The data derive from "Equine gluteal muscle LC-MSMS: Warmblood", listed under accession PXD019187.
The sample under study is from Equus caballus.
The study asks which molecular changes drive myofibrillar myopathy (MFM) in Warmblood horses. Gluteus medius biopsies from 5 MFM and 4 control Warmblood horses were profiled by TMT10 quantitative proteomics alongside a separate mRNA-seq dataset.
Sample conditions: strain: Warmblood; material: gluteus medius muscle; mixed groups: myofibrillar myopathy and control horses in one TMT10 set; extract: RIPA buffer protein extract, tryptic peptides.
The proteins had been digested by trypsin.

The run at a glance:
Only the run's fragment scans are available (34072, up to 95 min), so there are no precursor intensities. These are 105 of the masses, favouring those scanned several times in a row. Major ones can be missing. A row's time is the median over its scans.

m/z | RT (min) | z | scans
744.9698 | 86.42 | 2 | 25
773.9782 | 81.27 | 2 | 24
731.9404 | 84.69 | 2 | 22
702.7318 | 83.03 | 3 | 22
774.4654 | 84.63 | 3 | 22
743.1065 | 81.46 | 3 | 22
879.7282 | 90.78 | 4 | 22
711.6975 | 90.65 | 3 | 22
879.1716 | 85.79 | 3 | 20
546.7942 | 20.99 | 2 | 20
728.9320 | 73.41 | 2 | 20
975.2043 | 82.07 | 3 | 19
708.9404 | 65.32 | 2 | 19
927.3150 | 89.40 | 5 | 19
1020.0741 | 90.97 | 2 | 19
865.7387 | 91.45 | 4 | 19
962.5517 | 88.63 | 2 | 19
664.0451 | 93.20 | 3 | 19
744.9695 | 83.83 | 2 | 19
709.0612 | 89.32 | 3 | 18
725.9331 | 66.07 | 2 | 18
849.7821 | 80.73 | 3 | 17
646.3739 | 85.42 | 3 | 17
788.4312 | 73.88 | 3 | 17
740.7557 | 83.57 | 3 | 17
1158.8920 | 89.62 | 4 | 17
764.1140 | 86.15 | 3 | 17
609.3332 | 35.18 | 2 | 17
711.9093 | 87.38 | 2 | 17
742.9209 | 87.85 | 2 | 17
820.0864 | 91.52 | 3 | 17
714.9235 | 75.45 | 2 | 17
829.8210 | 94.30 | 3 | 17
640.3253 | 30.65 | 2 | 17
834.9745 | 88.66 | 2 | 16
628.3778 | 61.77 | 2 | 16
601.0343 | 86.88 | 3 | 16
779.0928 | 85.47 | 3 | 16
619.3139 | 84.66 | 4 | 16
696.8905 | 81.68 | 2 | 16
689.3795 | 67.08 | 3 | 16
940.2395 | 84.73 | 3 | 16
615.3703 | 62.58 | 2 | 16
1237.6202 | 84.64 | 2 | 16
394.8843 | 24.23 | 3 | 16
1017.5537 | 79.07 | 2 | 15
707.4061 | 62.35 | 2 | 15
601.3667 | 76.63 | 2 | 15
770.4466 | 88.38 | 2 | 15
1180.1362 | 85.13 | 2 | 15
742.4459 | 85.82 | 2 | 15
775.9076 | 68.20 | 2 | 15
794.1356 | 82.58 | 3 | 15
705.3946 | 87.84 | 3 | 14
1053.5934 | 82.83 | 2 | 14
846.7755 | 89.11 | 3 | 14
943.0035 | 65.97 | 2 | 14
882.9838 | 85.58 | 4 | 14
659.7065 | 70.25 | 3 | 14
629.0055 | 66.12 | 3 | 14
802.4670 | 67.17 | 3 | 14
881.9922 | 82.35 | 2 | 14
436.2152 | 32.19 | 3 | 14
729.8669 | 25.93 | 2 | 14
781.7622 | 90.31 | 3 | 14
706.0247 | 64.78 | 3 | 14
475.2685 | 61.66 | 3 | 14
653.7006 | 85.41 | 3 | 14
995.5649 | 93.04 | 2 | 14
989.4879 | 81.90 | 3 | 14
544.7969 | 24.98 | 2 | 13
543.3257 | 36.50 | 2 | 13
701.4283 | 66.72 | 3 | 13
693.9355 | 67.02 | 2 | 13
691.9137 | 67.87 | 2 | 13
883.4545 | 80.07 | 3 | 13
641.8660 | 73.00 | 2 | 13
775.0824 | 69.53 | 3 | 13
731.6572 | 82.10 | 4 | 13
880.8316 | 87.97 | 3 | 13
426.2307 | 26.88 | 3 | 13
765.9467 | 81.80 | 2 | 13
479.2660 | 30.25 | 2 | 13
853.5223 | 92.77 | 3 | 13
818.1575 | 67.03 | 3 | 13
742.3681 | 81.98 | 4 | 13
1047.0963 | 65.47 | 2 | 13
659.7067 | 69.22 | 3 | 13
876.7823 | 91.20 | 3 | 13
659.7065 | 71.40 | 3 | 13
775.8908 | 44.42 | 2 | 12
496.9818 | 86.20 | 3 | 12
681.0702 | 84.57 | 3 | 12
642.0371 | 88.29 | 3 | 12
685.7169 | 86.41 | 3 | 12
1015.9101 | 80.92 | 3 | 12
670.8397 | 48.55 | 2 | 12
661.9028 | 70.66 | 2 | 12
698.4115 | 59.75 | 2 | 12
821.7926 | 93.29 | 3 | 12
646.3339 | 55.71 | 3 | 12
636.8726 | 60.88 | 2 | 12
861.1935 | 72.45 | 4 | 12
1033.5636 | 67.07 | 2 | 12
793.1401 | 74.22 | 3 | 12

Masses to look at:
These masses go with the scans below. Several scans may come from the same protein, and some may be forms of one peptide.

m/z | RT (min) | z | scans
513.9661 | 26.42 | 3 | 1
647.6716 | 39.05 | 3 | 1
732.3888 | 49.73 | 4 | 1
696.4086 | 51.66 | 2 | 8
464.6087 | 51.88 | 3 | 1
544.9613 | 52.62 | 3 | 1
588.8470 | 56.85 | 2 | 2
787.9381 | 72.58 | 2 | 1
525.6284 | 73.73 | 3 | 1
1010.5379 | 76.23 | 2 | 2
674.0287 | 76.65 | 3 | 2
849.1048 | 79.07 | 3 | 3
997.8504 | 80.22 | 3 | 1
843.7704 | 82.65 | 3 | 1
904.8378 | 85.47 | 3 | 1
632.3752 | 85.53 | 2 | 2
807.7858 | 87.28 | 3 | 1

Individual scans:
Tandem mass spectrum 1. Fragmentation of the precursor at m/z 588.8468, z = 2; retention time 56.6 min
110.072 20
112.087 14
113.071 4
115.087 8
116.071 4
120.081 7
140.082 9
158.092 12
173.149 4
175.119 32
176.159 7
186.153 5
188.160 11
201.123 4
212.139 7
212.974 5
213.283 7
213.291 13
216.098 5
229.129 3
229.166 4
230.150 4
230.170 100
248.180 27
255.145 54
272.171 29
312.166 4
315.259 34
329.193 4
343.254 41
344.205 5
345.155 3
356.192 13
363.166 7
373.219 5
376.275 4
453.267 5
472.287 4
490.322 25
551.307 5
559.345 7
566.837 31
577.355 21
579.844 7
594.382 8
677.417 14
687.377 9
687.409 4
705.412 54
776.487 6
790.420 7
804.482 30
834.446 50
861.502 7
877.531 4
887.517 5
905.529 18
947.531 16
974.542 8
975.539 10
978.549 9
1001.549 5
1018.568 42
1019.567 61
Best hit: (tmt)-IFSQVTPR (prob. 99%)
Source protein: NAD-dependent protein deacetylase sirtuin-2 (SIRT2, A0A9L0S242)
Fragment matches:
230.170  tag ion
705.412  b4
255.145  y2-NH3
834.446  y7
343.254  b1
315.259  a1
175.119  y1
804.482  b5
272.171  y2
490.322  b2
577.355  b3
905.529  b6
112.087  immonium R-NH3
677.417  a4
356.192  y3-NH3
158.092  y1-NH3
687.377  y6
120.081  immonium F
559.345  b3-H2O
363.166  FSQ internal
579.844  prec-H2O++
776.487  a5
373.219  y3
887.517  b6-H2O
216.098  SQ internal
472.287  y4
687.409  b4-H2O
201.123  VT internal
877.531  a6
345.155  FSQ-H2O internal

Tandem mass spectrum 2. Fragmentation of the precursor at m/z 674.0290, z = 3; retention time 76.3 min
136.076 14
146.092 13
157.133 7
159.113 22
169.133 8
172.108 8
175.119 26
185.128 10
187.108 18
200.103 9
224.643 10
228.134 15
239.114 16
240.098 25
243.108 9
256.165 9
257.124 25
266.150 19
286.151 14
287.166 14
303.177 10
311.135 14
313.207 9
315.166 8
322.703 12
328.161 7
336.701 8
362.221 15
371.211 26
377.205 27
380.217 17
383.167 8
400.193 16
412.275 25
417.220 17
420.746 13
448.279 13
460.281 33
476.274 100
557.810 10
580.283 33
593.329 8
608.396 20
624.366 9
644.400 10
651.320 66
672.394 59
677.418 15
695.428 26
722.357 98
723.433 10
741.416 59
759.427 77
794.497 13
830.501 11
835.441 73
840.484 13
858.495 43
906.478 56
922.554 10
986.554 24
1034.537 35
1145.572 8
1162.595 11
Best hit: (tmt)-M(ox)VPVSVQQALAAYNQR (prob. 99%)
Source protein: Programmed cell death 6-interacting protein (PDCD6IP, A0A3Q2HWB5)
Fragment matches:
476.274  b2
722.357  y6
759.427  b5
835.441  y7
651.320  y5
741.416  b5-H2O
672.394  b4
906.478  y8
858.495  b6
1034.537  y9
580.283  y4
377.205  b1
175.119  y1
695.428  b5-CH4SO
412.275  b2-CH4SO
257.124  QQ internal
986.554  b7
159.113  VS-CO internal
608.396  b4-CH4SO
187.108  VS internal
417.220  y3
400.193  y3-NH3
228.134  VQ internal
286.151  y2-NH3
136.076  immonium Y
840.484  b6-H2O
448.279  a2
794.497  b6-CH4SO
830.501  a6
1162.595  y10
922.554  b7-CH4SO
303.177  y2
185.128  AL internal
644.400  a4
200.103  QA internal
256.165  ALA internal
243.108  NQ internal
315.166  SVQ internal
1145.572  y10-NH3
172.108  QA-CO internal
328.161  QQA internal
157.133  AL-CO internal

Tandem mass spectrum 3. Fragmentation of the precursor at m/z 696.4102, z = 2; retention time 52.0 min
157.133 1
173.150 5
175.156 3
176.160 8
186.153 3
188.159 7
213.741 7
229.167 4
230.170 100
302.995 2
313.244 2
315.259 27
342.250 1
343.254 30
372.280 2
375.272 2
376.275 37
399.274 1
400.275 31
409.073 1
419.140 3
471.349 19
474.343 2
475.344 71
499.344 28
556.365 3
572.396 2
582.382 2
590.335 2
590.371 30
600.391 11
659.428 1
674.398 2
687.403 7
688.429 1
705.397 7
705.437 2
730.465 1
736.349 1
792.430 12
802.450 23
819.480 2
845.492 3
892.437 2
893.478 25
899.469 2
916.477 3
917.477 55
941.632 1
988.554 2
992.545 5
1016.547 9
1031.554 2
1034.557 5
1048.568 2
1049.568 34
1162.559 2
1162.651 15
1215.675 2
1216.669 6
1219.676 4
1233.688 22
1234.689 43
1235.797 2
Best hit: (tmt)-LGVTSDDVK(tmt) (prob. 99%)
Source protein: Malate dehydrogenase (MDH1, A0A9L0S5Z4)
Fragment matches:
230.170  tag ion
475.344  y2
917.477  b7
376.275  y1
1049.568  y8
400.275  b2
343.254  b1
590.371  y3
499.344  b3
315.259  a1
893.478  y6
802.450  b6
471.349  a3
792.430  y5
600.391  b4
1016.547  b8
687.403  prec-H2O++
705.397  y4
992.545  y7
419.140  TSDD internal
372.280  a2
582.382  b4-H2O
899.469  b7-H2O
572.396  a4
988.554  a8
1031.554  y8-H2O

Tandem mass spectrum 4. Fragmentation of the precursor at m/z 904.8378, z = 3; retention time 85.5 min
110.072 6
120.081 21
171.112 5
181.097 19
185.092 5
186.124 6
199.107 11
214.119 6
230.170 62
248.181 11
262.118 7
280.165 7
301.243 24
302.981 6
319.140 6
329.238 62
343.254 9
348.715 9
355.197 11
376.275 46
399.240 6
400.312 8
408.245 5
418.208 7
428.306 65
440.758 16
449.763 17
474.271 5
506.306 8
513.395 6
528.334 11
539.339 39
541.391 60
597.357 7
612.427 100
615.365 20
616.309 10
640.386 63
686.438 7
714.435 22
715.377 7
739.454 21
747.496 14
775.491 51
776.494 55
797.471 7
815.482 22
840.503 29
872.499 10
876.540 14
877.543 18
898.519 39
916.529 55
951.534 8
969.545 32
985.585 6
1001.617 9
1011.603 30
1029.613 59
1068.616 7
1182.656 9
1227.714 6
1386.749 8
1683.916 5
Best hit: (tmt)-LGQSVTTIPTVGFNVETVTYK(tmt) (prob. 99%)
Source protein: ADP-ribosylation factor 6 (ARF6, F6PNU9)
Fragment matches:
640.386  y3
230.170  tag ion
1029.613  b8
916.529  b7
376.275  y1
898.519  b7-H2O
539.339  y2
969.545  y6
1011.603  b8-H2O
840.503  y5
714.435  b5
815.482  b6
739.454  y4
120.081  immonium F
615.365  b4
181.097  PT-H2O internal
199.107  PT internal
355.197  PTVG internal
528.334  b3
616.309  PTVGFN internal
1001.617  a8
1182.656  y8
343.254  b1
1386.749  y10
951.534  y6-H2O
418.208  VGFN internal
262.118  FN internal
597.357  b4-H2O
797.471  b6-H2O
1068.616  y7
686.438  a5
186.124  NV-CO internal
1227.714  b10
319.140  GFN internal
214.119  NV internal
1683.916  y13
171.112  PT-CO internal

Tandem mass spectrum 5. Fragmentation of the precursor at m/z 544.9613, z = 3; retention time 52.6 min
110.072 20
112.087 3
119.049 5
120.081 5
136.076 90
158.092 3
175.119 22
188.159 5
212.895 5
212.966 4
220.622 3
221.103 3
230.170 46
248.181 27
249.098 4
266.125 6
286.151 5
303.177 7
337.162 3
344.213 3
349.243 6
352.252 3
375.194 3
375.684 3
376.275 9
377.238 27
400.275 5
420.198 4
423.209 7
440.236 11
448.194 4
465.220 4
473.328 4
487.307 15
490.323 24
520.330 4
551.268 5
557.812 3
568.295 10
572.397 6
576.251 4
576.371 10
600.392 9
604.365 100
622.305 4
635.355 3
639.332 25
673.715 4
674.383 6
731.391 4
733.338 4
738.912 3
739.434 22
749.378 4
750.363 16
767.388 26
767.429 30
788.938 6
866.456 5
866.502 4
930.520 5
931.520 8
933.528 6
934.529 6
Best hit: (tmt)-FLNYVQAQHQR (prob. 99%)
Source protein: 2-methoxy-6-polyprenyl-1,4-benzoquinol methylase, mitochondrial (COQ5, F7AVJ5)
Fragment matches:
604.365  b3
136.076  immonium Y
230.170  tag ion
767.429  b4
377.238  b1
767.388  y6
639.332  y5
490.323  b2
175.119  y1
739.434  a4
110.072  immonium H
750.363  y6-NH3
440.236  y3
568.295  y4
576.371  a3
303.177  y2
423.209  y3-NH3
266.125  QH internal
349.243  a1
866.456  y7
120.081  immonium F
286.151  y2-NH3
551.268  y4-NH3
622.305  y5-NH3
866.502  b5
465.220  QAQH internal
158.092  y1-NH3
220.622  y3++
337.162  AQH internal
112.087  immonium R-NH3
375.684  y6-NH3++

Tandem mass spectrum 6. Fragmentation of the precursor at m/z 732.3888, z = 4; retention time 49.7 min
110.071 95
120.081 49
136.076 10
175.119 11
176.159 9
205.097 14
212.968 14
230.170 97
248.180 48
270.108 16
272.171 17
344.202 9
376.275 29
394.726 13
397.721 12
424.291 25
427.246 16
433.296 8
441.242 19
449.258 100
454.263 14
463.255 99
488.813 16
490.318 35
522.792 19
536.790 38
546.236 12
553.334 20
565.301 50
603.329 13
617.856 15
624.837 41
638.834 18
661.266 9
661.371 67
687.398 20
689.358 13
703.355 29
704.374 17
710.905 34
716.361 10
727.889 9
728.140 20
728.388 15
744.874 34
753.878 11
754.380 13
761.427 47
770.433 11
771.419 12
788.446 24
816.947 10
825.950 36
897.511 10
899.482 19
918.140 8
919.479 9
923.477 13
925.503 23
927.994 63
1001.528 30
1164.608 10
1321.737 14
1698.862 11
Best hit: (tmt)-RATETHFGFETVSEEEK(tmt)GGK(tmt) (prob. 99%)
Source protein: 2-methoxy-6-polyprenyl-1,4-benzoquinol methylase, mitochondrial (COQ5, F7AVJ5)
Fragment matches:
463.255  b6++
230.170  tag ion
110.071  immonium H
661.371  y8++
927.994  y13++
565.301  b8++
120.081  immonium F
761.427  y10++
536.790  b7++
825.950  y11++
490.318  y3
744.874  b11-H2O++
710.905  y9++
1001.528  y14++
703.355  b10++
376.275  y1
424.291  y4++
788.446  b5
925.503  b6
687.398  b4
728.140  prec-NH3++++
553.334  y6++
899.482  y12++
638.834  b9++
488.813  y5++
728.388  prec-NH3++++ M+1
617.856  y7++
205.097  FG internal
1321.737  y8
754.380  b11++ M+1
394.726  b5++
771.419  b5-NH3
770.433  b5-H2O
753.878  b11++
897.511  a6
816.947  y11-H2O++
919.479  y13-NH3++
344.202  b4++
727.889  prec-H2O++++
433.296  y2

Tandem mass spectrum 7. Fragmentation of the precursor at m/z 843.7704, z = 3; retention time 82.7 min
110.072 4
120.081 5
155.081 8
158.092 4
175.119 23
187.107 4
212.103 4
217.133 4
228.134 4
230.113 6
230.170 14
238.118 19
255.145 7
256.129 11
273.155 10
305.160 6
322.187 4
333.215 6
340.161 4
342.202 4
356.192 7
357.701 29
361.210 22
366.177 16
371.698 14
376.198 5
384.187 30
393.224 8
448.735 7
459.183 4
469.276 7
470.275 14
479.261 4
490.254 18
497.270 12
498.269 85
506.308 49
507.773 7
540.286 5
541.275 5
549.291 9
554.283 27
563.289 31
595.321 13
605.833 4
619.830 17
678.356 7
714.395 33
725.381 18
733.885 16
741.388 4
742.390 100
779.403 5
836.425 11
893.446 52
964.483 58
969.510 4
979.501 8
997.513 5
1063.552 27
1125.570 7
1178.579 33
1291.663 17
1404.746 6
Best hit: (tmt)-MHPFPGTQLLDVAGGTGDIAFR (prob. 99%)
Source protein: 2-methoxy-6-polyprenyl-1,4-benzoquinol methylase, mitochondrial (COQ5, F7AVJ5)
Fragment matches:
742.390  b4
498.269  b2
964.483  y10
893.446  y9
506.308  y4
1178.579  y12
714.395  a4
563.289  b8++
384.187  PGTQ internal
554.283  b8-H2O++
1063.552  y11
175.119  y1
361.210  b1
238.118  PGT-H2O internal
490.254  b7-H2O++
619.830  b9++
1291.663  y13
733.885  b11++
230.170  tag ion
371.698  b4++
470.275  a2
595.321  b3
497.270  PGTQL internal
836.425  y8
256.129  PGT internal
979.501  b7-H2O
155.081  PG internal
393.224  y3
1125.570  b8
448.735  b6++
678.356  y6
305.160  y2-NH3
333.215  a1
1404.746  y14
230.113  TQ internal
779.403  y7
376.198  y3-NH3
120.081  immonium F
997.513  b7
158.092  y1-NH3
322.187  y2
969.510  a7
228.134  VAG internal
110.072  immonium H
212.103  TQ-H2O internal
342.202  LLD internal

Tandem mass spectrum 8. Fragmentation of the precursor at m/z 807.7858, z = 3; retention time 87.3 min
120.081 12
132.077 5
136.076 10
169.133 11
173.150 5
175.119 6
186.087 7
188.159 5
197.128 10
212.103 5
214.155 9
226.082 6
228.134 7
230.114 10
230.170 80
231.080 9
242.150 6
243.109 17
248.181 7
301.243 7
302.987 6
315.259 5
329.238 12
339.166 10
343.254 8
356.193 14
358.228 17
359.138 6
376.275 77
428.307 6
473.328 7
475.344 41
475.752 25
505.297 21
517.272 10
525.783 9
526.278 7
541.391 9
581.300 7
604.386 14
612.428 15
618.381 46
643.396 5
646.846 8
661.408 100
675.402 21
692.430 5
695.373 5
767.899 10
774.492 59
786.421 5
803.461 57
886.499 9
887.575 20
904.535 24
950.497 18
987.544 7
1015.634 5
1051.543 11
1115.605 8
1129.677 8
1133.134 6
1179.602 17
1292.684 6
Best hit: (tmt)-QFLGQM(ox)TQLNQLLGEVK(tmt) (prob. 99%)
Source protein: Thrombospondin-4 (THBS4, F7E0P3)
Fragment matches:
661.408  y4
230.170  tag ion
376.275  y1
774.492  y5
803.461  b5
618.381  b3
475.344  y2
675.402  b4
505.297  b2
887.575  y6
950.497  b6
1179.602  b8
243.109  NQ internal
358.228  b1
356.193  QLN internal
604.386  y3
120.081  immonium F
1051.543  b7
230.114  TQ internal
886.499  b6-CH4SO
214.155  QL-CO internal
1115.605  b8-CH4SO
1129.677  y8
228.134  LN internal
987.544  b7-CH4SO
186.087  GQ internal
1292.684  b9
242.150  QL internal
1015.634  y7
643.396  y4-H2O
212.103  TQ-H2O internal

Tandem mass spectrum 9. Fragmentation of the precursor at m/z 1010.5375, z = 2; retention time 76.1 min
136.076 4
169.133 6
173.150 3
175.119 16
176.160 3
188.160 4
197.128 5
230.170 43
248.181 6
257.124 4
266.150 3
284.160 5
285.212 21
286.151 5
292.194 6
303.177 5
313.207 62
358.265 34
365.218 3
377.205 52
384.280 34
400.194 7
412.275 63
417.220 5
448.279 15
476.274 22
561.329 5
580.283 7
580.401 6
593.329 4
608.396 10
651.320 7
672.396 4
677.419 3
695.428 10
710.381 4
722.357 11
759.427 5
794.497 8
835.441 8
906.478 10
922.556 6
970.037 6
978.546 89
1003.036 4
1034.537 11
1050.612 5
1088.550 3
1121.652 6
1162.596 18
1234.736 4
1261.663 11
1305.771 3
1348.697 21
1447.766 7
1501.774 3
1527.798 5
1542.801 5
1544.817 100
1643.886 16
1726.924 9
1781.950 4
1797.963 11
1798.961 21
Same neutral mass as scan 2, in a different charge state and at about the same time. The peaks in common include scan 2's y3, y4, y5, y6, y7, y8, y9 and y10.
Best hit: (tmt)-M(ox)VPVSVQQALAAYNQR (prob. 99%)
Source protein: Programmed cell death 6-interacting protein (PDCD6IP, A0A3Q2HWB5)
Fragment matches:
1544.817  y14
978.546  prec-CH4SO++
412.275  b2-CH4SO
377.205  b1
230.170  tag ion
476.274  b2
1348.697  y12
1162.596  y10
175.119  y1
1643.886  y15
448.279  a2
722.357  y6
1261.663  y11
1034.537  y9
608.396  b4-CH4SO
695.428  b5-CH4SO
906.478  y8
835.441  y7
794.497  b6-CH4SO
651.320  y5
1447.766  y13
580.283  y4
400.194  y3-NH3
1121.652  b9-CH4SO
922.556  b7-CH4SO
169.133  VP-CO internal
417.220  y3
303.177  y2
197.128  VP internal
284.160  PVS internal
1050.612  b8-CH4SO
286.151  y2-NH3
759.427  b5
1527.798  y14-NH3
1234.736  b10-CH4SO
257.124  QQ internal
136.076  immonium Y
672.396  b4
1305.771  b11-CH4SO
266.150  PVS-H2O internal

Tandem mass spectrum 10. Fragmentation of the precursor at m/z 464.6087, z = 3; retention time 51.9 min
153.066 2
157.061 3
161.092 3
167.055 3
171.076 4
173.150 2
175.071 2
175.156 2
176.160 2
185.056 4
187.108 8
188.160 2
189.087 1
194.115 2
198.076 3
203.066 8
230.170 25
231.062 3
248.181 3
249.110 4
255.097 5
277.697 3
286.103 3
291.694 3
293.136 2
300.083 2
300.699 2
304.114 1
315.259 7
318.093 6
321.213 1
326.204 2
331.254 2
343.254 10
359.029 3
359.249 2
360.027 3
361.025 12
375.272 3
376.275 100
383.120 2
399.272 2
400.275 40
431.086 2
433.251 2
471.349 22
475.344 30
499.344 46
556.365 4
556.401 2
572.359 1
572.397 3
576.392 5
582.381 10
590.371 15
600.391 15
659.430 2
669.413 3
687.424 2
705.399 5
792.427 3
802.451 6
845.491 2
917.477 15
The same neutral mass as scan 3, in a different charge state and at about the same time. Recurring here: scan 3's b4, b6, b7, y1, y2, y3, y4 and y5.
Best hit: (tmt)-LGVTSDDVK(tmt) (prob. 99%)
Source protein: Malate dehydrogenase (MDH1, A0A9L0S5Z4)
Fragment matches:
376.275  y1
499.344  b3
400.275  b2
475.344  y2
230.170  tag ion
471.349  a3
917.477  b7
590.371  y3
600.391  b4
343.254  b1
582.381  b4-H2O
203.066  SD internal
315.259  a1
318.093  SDD internal
802.451  b6
705.399  y4
171.076  TS-H2O internal
185.056  SD-H2O internal
286.103  TSD-H2O internal
669.413  b5-H2O
231.062  DD internal
572.397  a4
792.427  y5
161.092  TS-CO internal
175.071  SD-CO internal
687.424  b5
659.430  a5
359.249  y1-NH3
300.083  SDD-H2O internal
572.359  y3-H2O
189.087  TS internal
304.114  TSD internal

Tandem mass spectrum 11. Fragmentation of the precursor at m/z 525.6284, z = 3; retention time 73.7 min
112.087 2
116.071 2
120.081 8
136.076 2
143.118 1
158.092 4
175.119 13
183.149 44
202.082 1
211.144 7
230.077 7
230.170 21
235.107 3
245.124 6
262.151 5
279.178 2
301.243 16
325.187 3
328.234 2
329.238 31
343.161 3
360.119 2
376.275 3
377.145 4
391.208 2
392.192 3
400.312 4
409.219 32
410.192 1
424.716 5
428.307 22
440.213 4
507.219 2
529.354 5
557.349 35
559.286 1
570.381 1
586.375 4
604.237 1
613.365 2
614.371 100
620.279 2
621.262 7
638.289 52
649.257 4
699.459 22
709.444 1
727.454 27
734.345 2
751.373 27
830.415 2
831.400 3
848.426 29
Best hit: (tmt)-VVEGLPINDFSR (prob. 99%)
Source protein: Malate dehydrogenase (MDH1, A0A9L0S5Z4)
Fragment matches:
614.371  b4
638.289  y5
183.149  LP-CO internal
557.349  b3
409.219  y3
329.238  b1
848.426  y7
727.454  b5
751.373  y6
428.307  b2
699.459  a5
230.170  tag ion
301.243  a1
175.119  y1
120.081  immonium F
621.262  y5-NH3
211.144  LP internal
230.077  ND internal
245.124  y2-NH3
529.354  a3
424.716  y7++
262.151  y2
400.312  a2
377.145  NDF internal
586.375  a4
440.213  PIND internal
158.092  y1-NH3
392.192  y3-NH3
325.187  PIN internal
831.400  y7-NH3
235.107  FS internal
343.161  IND internal
830.415  y7-H2O
507.219  y4-NH3
112.087  immonium R-NH3
734.345  y6-NH3
391.208  y3-H2O
620.279  y5-H2O
202.082  ND-CO internal
709.444  b5-H2O

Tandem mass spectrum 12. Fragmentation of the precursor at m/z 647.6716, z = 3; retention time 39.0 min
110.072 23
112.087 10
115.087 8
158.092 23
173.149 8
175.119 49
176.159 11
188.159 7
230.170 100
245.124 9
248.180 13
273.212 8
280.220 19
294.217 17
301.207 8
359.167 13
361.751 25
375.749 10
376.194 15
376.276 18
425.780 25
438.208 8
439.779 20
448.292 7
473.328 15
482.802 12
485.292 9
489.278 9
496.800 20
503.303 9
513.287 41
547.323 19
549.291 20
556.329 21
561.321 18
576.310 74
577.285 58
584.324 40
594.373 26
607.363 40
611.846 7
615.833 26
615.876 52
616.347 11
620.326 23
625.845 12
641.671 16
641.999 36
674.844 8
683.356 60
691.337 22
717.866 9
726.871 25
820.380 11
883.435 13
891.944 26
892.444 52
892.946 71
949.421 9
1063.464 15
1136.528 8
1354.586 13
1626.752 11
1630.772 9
Best hit: (tmt)-K(tmt)YQNEEDSLGGSR (prob. 99%)
Source protein: 2-methoxy-6-polyprenyl-1,4-benzoquinol methylase, mitochondrial (COQ5, F7AVJ5)
Fragment matches:
230.170  tag ion
576.310  y6
683.356  b7++
175.119  y1
641.999  prec-NH3+++
726.871  b8++
158.092  y1-NH3
691.337  y7
496.800  b4++
439.779  b3++
561.321  b5++
294.217  b1++
641.671  prec-H2O+++
1063.464  y10
376.194  y4
1354.586  y12
359.167  y4-NH3
625.845  b6++
820.380  y8
112.087  immonium R-NH3
375.749  b2++
949.421  y9
717.866  b8-H2O++
489.278  y5
245.124  y2-NH3
674.844  b7-NH3++

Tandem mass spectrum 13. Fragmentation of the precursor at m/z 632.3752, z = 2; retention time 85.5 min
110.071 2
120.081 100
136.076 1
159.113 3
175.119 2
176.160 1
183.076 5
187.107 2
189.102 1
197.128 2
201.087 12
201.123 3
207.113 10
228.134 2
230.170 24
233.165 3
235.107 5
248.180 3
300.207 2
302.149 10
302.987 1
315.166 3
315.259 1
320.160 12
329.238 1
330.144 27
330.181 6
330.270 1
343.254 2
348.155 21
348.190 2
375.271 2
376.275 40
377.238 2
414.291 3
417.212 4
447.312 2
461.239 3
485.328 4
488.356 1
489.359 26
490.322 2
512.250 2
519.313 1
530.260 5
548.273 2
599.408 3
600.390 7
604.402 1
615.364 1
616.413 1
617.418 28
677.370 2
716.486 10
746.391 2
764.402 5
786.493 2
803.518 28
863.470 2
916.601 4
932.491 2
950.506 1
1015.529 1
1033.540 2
Best hit: (ac)-ASFISVQLK(tmt) (prob. 99%)
Source protein: Programmed cell death 6-interacting protein (PDCD6IP, A0A3Q2HWB5)
Fragment matches:
120.081  immonium F
376.275  y1
617.418  y3
803.518  y5
330.144  b3-H2O
489.359  y2
230.170  tag ion
348.155  b3
320.160  a3
201.087  b2
207.113  SF-CO internal
716.486  y4
600.390  y3-NH3
330.181  SFI-H2O internal
235.107  SF internal
183.076  b2-H2O
530.260  b5-H2O
916.601  y6
461.239  b4
201.123  IS internal
159.113  SV-CO internal
599.408  y3-H2O
315.166  SVQ internal
786.493  y5-NH3
187.107  SV internal
348.190  SFI internal
228.134  VQ internal
548.273  b5

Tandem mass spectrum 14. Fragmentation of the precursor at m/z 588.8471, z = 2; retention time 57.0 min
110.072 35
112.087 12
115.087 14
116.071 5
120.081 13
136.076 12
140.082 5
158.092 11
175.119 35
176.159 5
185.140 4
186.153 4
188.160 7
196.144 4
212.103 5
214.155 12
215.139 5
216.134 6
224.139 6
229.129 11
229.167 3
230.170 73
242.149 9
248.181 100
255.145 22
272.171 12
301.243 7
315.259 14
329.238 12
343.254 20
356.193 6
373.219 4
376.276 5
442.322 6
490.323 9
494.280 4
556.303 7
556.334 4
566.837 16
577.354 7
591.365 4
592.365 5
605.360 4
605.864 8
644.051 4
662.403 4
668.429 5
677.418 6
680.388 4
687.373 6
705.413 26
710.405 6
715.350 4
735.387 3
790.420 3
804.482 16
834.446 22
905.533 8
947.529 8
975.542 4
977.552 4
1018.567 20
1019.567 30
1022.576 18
The same precursor as scan 1 and at about the same time. Recurring here: that scan's b4, b5, b6, y1, y2, y3, y6 and y7.
Best hit: (tmt)-IFSQVTPR (prob. 99%)
Source protein: NAD-dependent protein deacetylase sirtuin-2 (SIRT2, A0A9L0S242)
Fragment matches:
230.170  tag ion
175.119  y1
705.413  b4
834.446  y7
255.145  y2-NH3
343.254  b1
804.482  b5
315.259  a1
120.081  immonium F
112.087  immonium R-NH3
272.171  y2
158.092  y1-NH3
490.323  b2
905.533  b6
577.354  b3
687.373  y6
356.193  y3-NH3
677.418  a4
373.219  y3

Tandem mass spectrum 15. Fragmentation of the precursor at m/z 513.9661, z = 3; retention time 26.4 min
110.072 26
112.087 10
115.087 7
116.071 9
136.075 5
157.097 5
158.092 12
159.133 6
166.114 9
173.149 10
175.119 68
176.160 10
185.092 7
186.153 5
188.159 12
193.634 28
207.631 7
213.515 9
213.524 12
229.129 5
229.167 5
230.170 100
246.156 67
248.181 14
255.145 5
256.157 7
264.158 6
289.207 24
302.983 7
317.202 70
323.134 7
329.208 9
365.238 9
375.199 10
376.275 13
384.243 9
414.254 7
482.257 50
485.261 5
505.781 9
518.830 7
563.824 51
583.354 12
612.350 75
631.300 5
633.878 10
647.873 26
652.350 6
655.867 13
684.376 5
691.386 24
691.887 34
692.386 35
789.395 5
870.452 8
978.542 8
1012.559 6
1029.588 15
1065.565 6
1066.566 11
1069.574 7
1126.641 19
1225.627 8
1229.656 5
Best hit: (tmt)-SPPPAK(tmt)EEAR (prob. 99%)
Source protein: NAD-dependent protein deacetylase sirtuin-2 (SIRT2, A0A9L0S242)
Fragment matches:
230.170  tag ion
612.350  y9++
317.202  b1
175.119  y1
246.156  y2
563.824  y8++
647.873  b8++
289.207  a1
1126.641  y8
1029.588  y7
583.354  b7++
158.092  y1-NH3
112.087  immonium R-NH3
375.199  y3
518.830  b6++
414.254  b2
1012.559  y7-NH3
229.129  y2-NH3

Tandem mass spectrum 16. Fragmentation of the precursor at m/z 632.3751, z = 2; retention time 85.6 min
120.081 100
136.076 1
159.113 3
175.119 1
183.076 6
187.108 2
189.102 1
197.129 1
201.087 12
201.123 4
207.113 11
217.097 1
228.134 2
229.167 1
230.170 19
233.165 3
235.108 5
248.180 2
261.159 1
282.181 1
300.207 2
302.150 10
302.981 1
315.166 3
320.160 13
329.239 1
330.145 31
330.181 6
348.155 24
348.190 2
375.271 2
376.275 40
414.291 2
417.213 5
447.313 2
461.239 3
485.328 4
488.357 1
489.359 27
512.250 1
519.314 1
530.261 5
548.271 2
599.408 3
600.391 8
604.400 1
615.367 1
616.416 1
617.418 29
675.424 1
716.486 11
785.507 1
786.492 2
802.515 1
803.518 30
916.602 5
Same precursor as scan 13 and at about the same time. The peaks in common include scan 13's b4, b5, y1, y2, y3, y4, y5 and y6.
Best hit: (ac)-ASFISVQLK(tmt) (prob. 99%)
Source protein: Programmed cell death 6-interacting protein (PDCD6IP, A0A3Q2HWB5)
Fragment matches:
120.081  immonium F
376.275  y1
330.145  b3-H2O
803.518  y5
617.418  y3
489.359  y2
348.155  b3
230.170  tag ion
320.160  a3
201.087  b2
207.113  SF-CO internal
716.486  y4
600.391  y3-NH3
330.181  SFI-H2O internal
183.076  b2-H2O
235.108  SF internal
530.261  b5-H2O
916.602  y6
201.123  IS internal
159.113  SV-CO internal
233.165  FI-CO internal
461.239  b4
599.408  y3-H2O
315.166  SVQ internal
348.190  SFI internal
786.492  y5-NH3
187.108  SV internal
228.134  VQ internal
548.271  b5
261.159  FI internal
217.097  SF-H2O internal
785.507  y5-H2O

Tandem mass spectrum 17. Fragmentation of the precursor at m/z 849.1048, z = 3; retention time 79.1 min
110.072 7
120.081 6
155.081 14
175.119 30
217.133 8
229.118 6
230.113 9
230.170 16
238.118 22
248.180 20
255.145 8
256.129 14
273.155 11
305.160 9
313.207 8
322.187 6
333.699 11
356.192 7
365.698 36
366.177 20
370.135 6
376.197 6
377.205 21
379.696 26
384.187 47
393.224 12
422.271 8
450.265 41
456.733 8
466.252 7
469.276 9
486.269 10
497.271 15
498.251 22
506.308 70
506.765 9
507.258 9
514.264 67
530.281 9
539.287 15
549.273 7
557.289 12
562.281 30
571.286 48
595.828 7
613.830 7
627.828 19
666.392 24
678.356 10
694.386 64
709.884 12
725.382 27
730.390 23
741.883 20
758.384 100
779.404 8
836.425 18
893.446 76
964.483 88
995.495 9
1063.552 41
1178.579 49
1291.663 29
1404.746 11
Against scan 7, this peptide measures about 16.00 Da heavier. Shared peaks include scan 7's y7, y8, y9, y10, y11, y12, y13 and y14. Shifted by that mass, divided by the ion's charge: that scan's b1 to 377.205, b2 to 514.264, b4 to 758.384, b4++ to 379.696, b6++ to 456.733.
Best hit: (tmt)-M(ox)HPFPGTQLLDVAGGTGDIAFR (prob. 99%)
Source protein: 2-methoxy-6-polyprenyl-1,4-benzoquinol methylase, mitochondrial (COQ5, F7AVJ5)
Fragment matches:
758.384  b4
964.483  y10
893.446  y9
506.308  y4
514.264  b2
694.386  b4-CH4SO
1178.579  y12
571.286  b8++
384.187  PGTQ internal
450.265  b2-CH4SO
1063.552  y11
562.281  b8-H2O++
175.119  y1
1291.663  y13
379.696  b4++
730.390  a4
238.118  PGT-H2O internal
498.251  b7-H2O++
377.205  b1
741.883  b11++
627.828  b9++
836.425  y8
230.170  tag ion
497.271  PGTQL internal
155.081  PG internal
256.129  PGT internal
393.224  y3
1404.746  y14
486.269  a2
678.356  y6
230.113  TQ internal
507.258  b7++
995.495  b7-H2O
305.160  y2-NH3
456.733  b6++
779.404  y7
110.072  immonium H
376.197  y3-NH3
229.118  LD internal
120.081  immonium F
322.187  y2

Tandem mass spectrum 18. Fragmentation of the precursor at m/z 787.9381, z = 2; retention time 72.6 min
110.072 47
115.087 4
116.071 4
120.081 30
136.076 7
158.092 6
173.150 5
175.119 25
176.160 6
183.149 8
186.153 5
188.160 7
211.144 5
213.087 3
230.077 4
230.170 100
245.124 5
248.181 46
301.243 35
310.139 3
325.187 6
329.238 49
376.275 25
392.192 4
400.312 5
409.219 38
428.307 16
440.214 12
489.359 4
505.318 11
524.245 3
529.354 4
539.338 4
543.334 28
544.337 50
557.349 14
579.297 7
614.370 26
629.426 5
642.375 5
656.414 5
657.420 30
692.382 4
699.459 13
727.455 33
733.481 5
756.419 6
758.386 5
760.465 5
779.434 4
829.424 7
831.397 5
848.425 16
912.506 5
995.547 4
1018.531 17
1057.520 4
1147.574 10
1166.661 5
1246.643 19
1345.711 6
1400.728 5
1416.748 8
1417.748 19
The same neutral mass as scan 11, at another charge. Recurring here: that scan's b1, b2, b3, b4, b5, y1, y3 and y7.
Best hit: (tmt)-VVEGLPINDFSR (prob. 99%)
Source protein: Malate dehydrogenase (MDH1, A0A9L0S5Z4)
Fragment matches:
230.170  tag ion
329.238  b1
409.219  y3
301.243  a1
727.455  b5
120.081  immonium F
614.370  b4
175.119  y1
1246.643  y11
1018.531  y9
848.425  y7
428.307  b2
557.349  b3
699.459  a5
440.214  PIND internal
1147.574  y10
183.149  LP-CO internal
158.092  y1-NH3
325.187  PIN internal
1166.661  b9
245.124  y2-NH3
831.397  y7-NH3
211.144  LP internal
400.312  a2
230.077  ND internal
529.354  a3
779.434  prec-NH3++
539.338  b3-H2O
392.192  y3-NH3
524.245  y4

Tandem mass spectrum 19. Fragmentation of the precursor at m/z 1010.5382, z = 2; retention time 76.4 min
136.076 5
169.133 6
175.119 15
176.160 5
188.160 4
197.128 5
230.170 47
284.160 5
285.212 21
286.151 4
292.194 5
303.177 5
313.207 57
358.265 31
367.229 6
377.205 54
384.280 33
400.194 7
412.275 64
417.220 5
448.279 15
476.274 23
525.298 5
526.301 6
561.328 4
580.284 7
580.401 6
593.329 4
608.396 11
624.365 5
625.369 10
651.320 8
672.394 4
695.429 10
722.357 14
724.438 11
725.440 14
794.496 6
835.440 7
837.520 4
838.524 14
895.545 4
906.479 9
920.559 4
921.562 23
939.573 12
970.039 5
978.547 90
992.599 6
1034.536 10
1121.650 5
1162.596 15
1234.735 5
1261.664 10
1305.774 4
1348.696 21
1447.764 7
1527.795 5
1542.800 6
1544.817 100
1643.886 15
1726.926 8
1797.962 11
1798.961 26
Same precursor as scan 9 and at about the same time. Shared peaks include that scan's y8, y9, y10, y11, y12, y13, y14 and y15.
Best hit: (tmt)-M(ox)VPVSVQQALAAYNQR (prob. 99%)
Source protein: Programmed cell death 6-interacting protein (PDCD6IP, A0A3Q2HWB5)
Fragment matches:
1544.817  y14
978.547  prec-CH4SO++
412.275  b2-CH4SO
377.205  b1
230.170  tag ion
476.274  b2
1348.696  y12
1162.596  y10
175.119  y1
448.279  a2
1643.886  y15
722.357  y6
608.396  b4-CH4SO
695.429  b5-CH4SO
1034.536  y9
1261.664  y11
906.479  y8
651.320  y5
835.440  y7
1447.764  y13
400.194  y3-NH3
580.284  y4
794.496  b6-CH4SO
1527.795  y14-NH3
1121.650  b9-CH4SO
417.220  y3
136.076  immonium Y
303.177  y2
284.160  PVS internal
1234.735  b10-CH4SO
1305.774  b11-CH4SO
672.394  b4
286.151  y2-NH3

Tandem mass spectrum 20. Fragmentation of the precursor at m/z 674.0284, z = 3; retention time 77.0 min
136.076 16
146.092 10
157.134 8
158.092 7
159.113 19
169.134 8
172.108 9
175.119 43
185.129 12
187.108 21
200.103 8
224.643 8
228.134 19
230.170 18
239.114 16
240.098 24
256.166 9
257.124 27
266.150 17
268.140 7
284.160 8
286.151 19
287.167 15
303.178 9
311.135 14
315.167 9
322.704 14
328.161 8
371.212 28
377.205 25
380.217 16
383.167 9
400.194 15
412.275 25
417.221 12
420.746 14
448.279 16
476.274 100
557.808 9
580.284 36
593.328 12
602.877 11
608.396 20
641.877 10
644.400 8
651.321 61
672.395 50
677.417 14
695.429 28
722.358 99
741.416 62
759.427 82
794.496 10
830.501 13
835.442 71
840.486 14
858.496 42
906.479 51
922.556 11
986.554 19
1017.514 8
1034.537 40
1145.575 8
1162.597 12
Same neutral mass as scan 19, in a different charge state. Shared peaks include that scan's y3, y4, y5, y6, y7, y8, y9 and y10.
Best hit: (tmt)-M(ox)VPVSVQQALAAYNQR (prob. 99%)
Source protein: Programmed cell death 6-interacting protein (PDCD6IP, A0A3Q2HWB5)
Fragment matches:
476.274  b2
722.358  y6
759.427  b5
835.442  y7
741.416  b5-H2O
651.321  y5
906.479  y8
672.395  b4
175.119  y1
858.496  b6
1034.537  y9
580.284  y4
695.429  b5-CH4SO
257.124  QQ internal
377.205  b1
412.275  b2-CH4SO
187.108  VS internal
608.396  b4-CH4SO
159.113  VS-CO internal
986.554  b7
228.134  VQ internal
286.151  y2-NH3
230.170  tag ion
266.150  PVS-H2O internal
136.076  immonium Y
448.279  a2
400.194  y3-NH3
840.486  b6-H2O
830.501  a6
417.221  y3
1162.597  y10
185.129  AL internal
922.556  b7-CH4SO
794.496  b6-CH4SO
303.178  y2
172.108  QA-CO internal
315.167  SVQ internal
256.166  ALA internal
1145.575  y10-NH3
200.103  QA internal
644.400  a4
328.161  QQA internal
157.134  AL-CO internal
284.160  PVS internal
1017.514  y9-NH3
158.092  y1-NH3

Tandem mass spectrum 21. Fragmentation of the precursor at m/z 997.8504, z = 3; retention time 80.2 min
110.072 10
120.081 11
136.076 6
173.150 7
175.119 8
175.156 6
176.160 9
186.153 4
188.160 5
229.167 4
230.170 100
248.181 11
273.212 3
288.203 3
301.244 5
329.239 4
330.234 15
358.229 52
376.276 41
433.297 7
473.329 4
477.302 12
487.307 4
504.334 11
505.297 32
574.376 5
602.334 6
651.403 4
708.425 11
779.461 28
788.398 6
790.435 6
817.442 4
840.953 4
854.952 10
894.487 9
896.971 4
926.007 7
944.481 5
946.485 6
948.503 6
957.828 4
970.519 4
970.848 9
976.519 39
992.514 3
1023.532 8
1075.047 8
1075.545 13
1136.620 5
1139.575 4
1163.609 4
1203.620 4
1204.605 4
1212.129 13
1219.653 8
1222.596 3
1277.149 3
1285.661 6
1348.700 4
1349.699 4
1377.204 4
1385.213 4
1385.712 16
Best hit: (tmt)-QFPSQEEFK(tmt)EM(ox)IEDAGFQK(tmt) (prob. 99%)
Source protein: 2-methoxy-6-polyprenyl-1,4-benzoquinol methylase, mitochondrial (COQ5, F7AVJ5)
Fragment matches:
230.170  tag ion
358.229  b1
376.276  y1
976.519  prec-CH4SO+++
505.297  b2
779.461  y5
330.234  a1
477.302  a2
504.334  y2
120.081  immonium F
708.425  y4
854.952  b10++
894.487  y6
1023.532  y7
1219.653  y9-CH4SO
946.485  b6
790.435  b9++
1136.620  y8
817.442  b5
651.403  y3
1349.699  y10-CH4SO M+1
1348.700  y10-CH4SO
487.307  y2-NH3
1222.596  b8

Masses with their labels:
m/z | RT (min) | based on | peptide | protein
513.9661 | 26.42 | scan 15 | (tmt)-SPPPAK(tmt)EEAR | SIRT2
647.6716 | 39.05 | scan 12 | (tmt)-K(tmt)YQNEEDSLGGSR | COQ5
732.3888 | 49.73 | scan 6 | (tmt)-RATETHFGFETVSEEEK(tmt)GGK(tmt) | COQ5
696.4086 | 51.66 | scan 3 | (tmt)-LGVTSDDVK(tmt) | MDH1
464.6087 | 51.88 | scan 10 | (tmt)-LGVTSDDVK(tmt) | MDH1
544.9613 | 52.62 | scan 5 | (tmt)-FLNYVQAQHQR | COQ5
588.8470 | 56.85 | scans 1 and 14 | (tmt)-IFSQVTPR | SIRT2
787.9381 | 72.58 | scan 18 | (tmt)-VVEGLPINDFSR | MDH1
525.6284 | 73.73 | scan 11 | (tmt)-VVEGLPINDFSR | MDH1
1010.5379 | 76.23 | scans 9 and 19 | (tmt)-M(ox)VPVSVQQALAAYNQR | PDCD6IP
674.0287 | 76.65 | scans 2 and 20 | (tmt)-M(ox)VPVSVQQALAAYNQR | PDCD6IP
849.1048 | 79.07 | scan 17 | (tmt)-M(ox)HPFPGTQLLDVAGGTGDIAFR | COQ5
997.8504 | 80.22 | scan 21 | (tmt)-QFPSQEEFK(tmt)EM(ox)IEDAGFQK(tmt) | COQ5
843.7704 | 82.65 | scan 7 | (tmt)-MHPFPGTQLLDVAGGTGDIAFR | COQ5
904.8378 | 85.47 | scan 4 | (tmt)-LGQSVTTIPTVGFNVETVTYK(tmt) | ARF6
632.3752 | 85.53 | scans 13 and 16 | (ac)-ASFISVQLK(tmt) | PDCD6IP
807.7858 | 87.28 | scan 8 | (tmt)-QFLGQM(ox)TQLNQLLGEVK(tmt) | THBS4

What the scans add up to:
- Scans 1, 14 and 15: 2 peptides of NAD-dependent protein deacetylase sirtuin-2 (SIRT2, A0A9L0S242). These scans cover residues 265-272 and 424-433 of its 441 residues.
- Scans 2, 9, 13, 16, 19 and 20: 2 peptides of Programmed cell death 6-interacting protein (PDCD6IP, A0A3Q2HWB5). These scans cover residues 2-10 and 358-373 of its 907 residues.
- Scans 3, 10, 11 and 18: 2 peptides of Malate dehydrogenase (MDH1, A0A9L0S5Z4). These scans cover residues 189-197 and 317-328 of its 352 residues.
- Scans 5, 6, 7, 12, 17 and 21: 5 peptides of 2-methoxy-6-polyprenyl-1,4-benzoquinol methylase, mitochondrial (COQ5, F7AVJ5). These scans cover residues 74-93, 128-160, 180-192 and 316-334 of its 353 residues.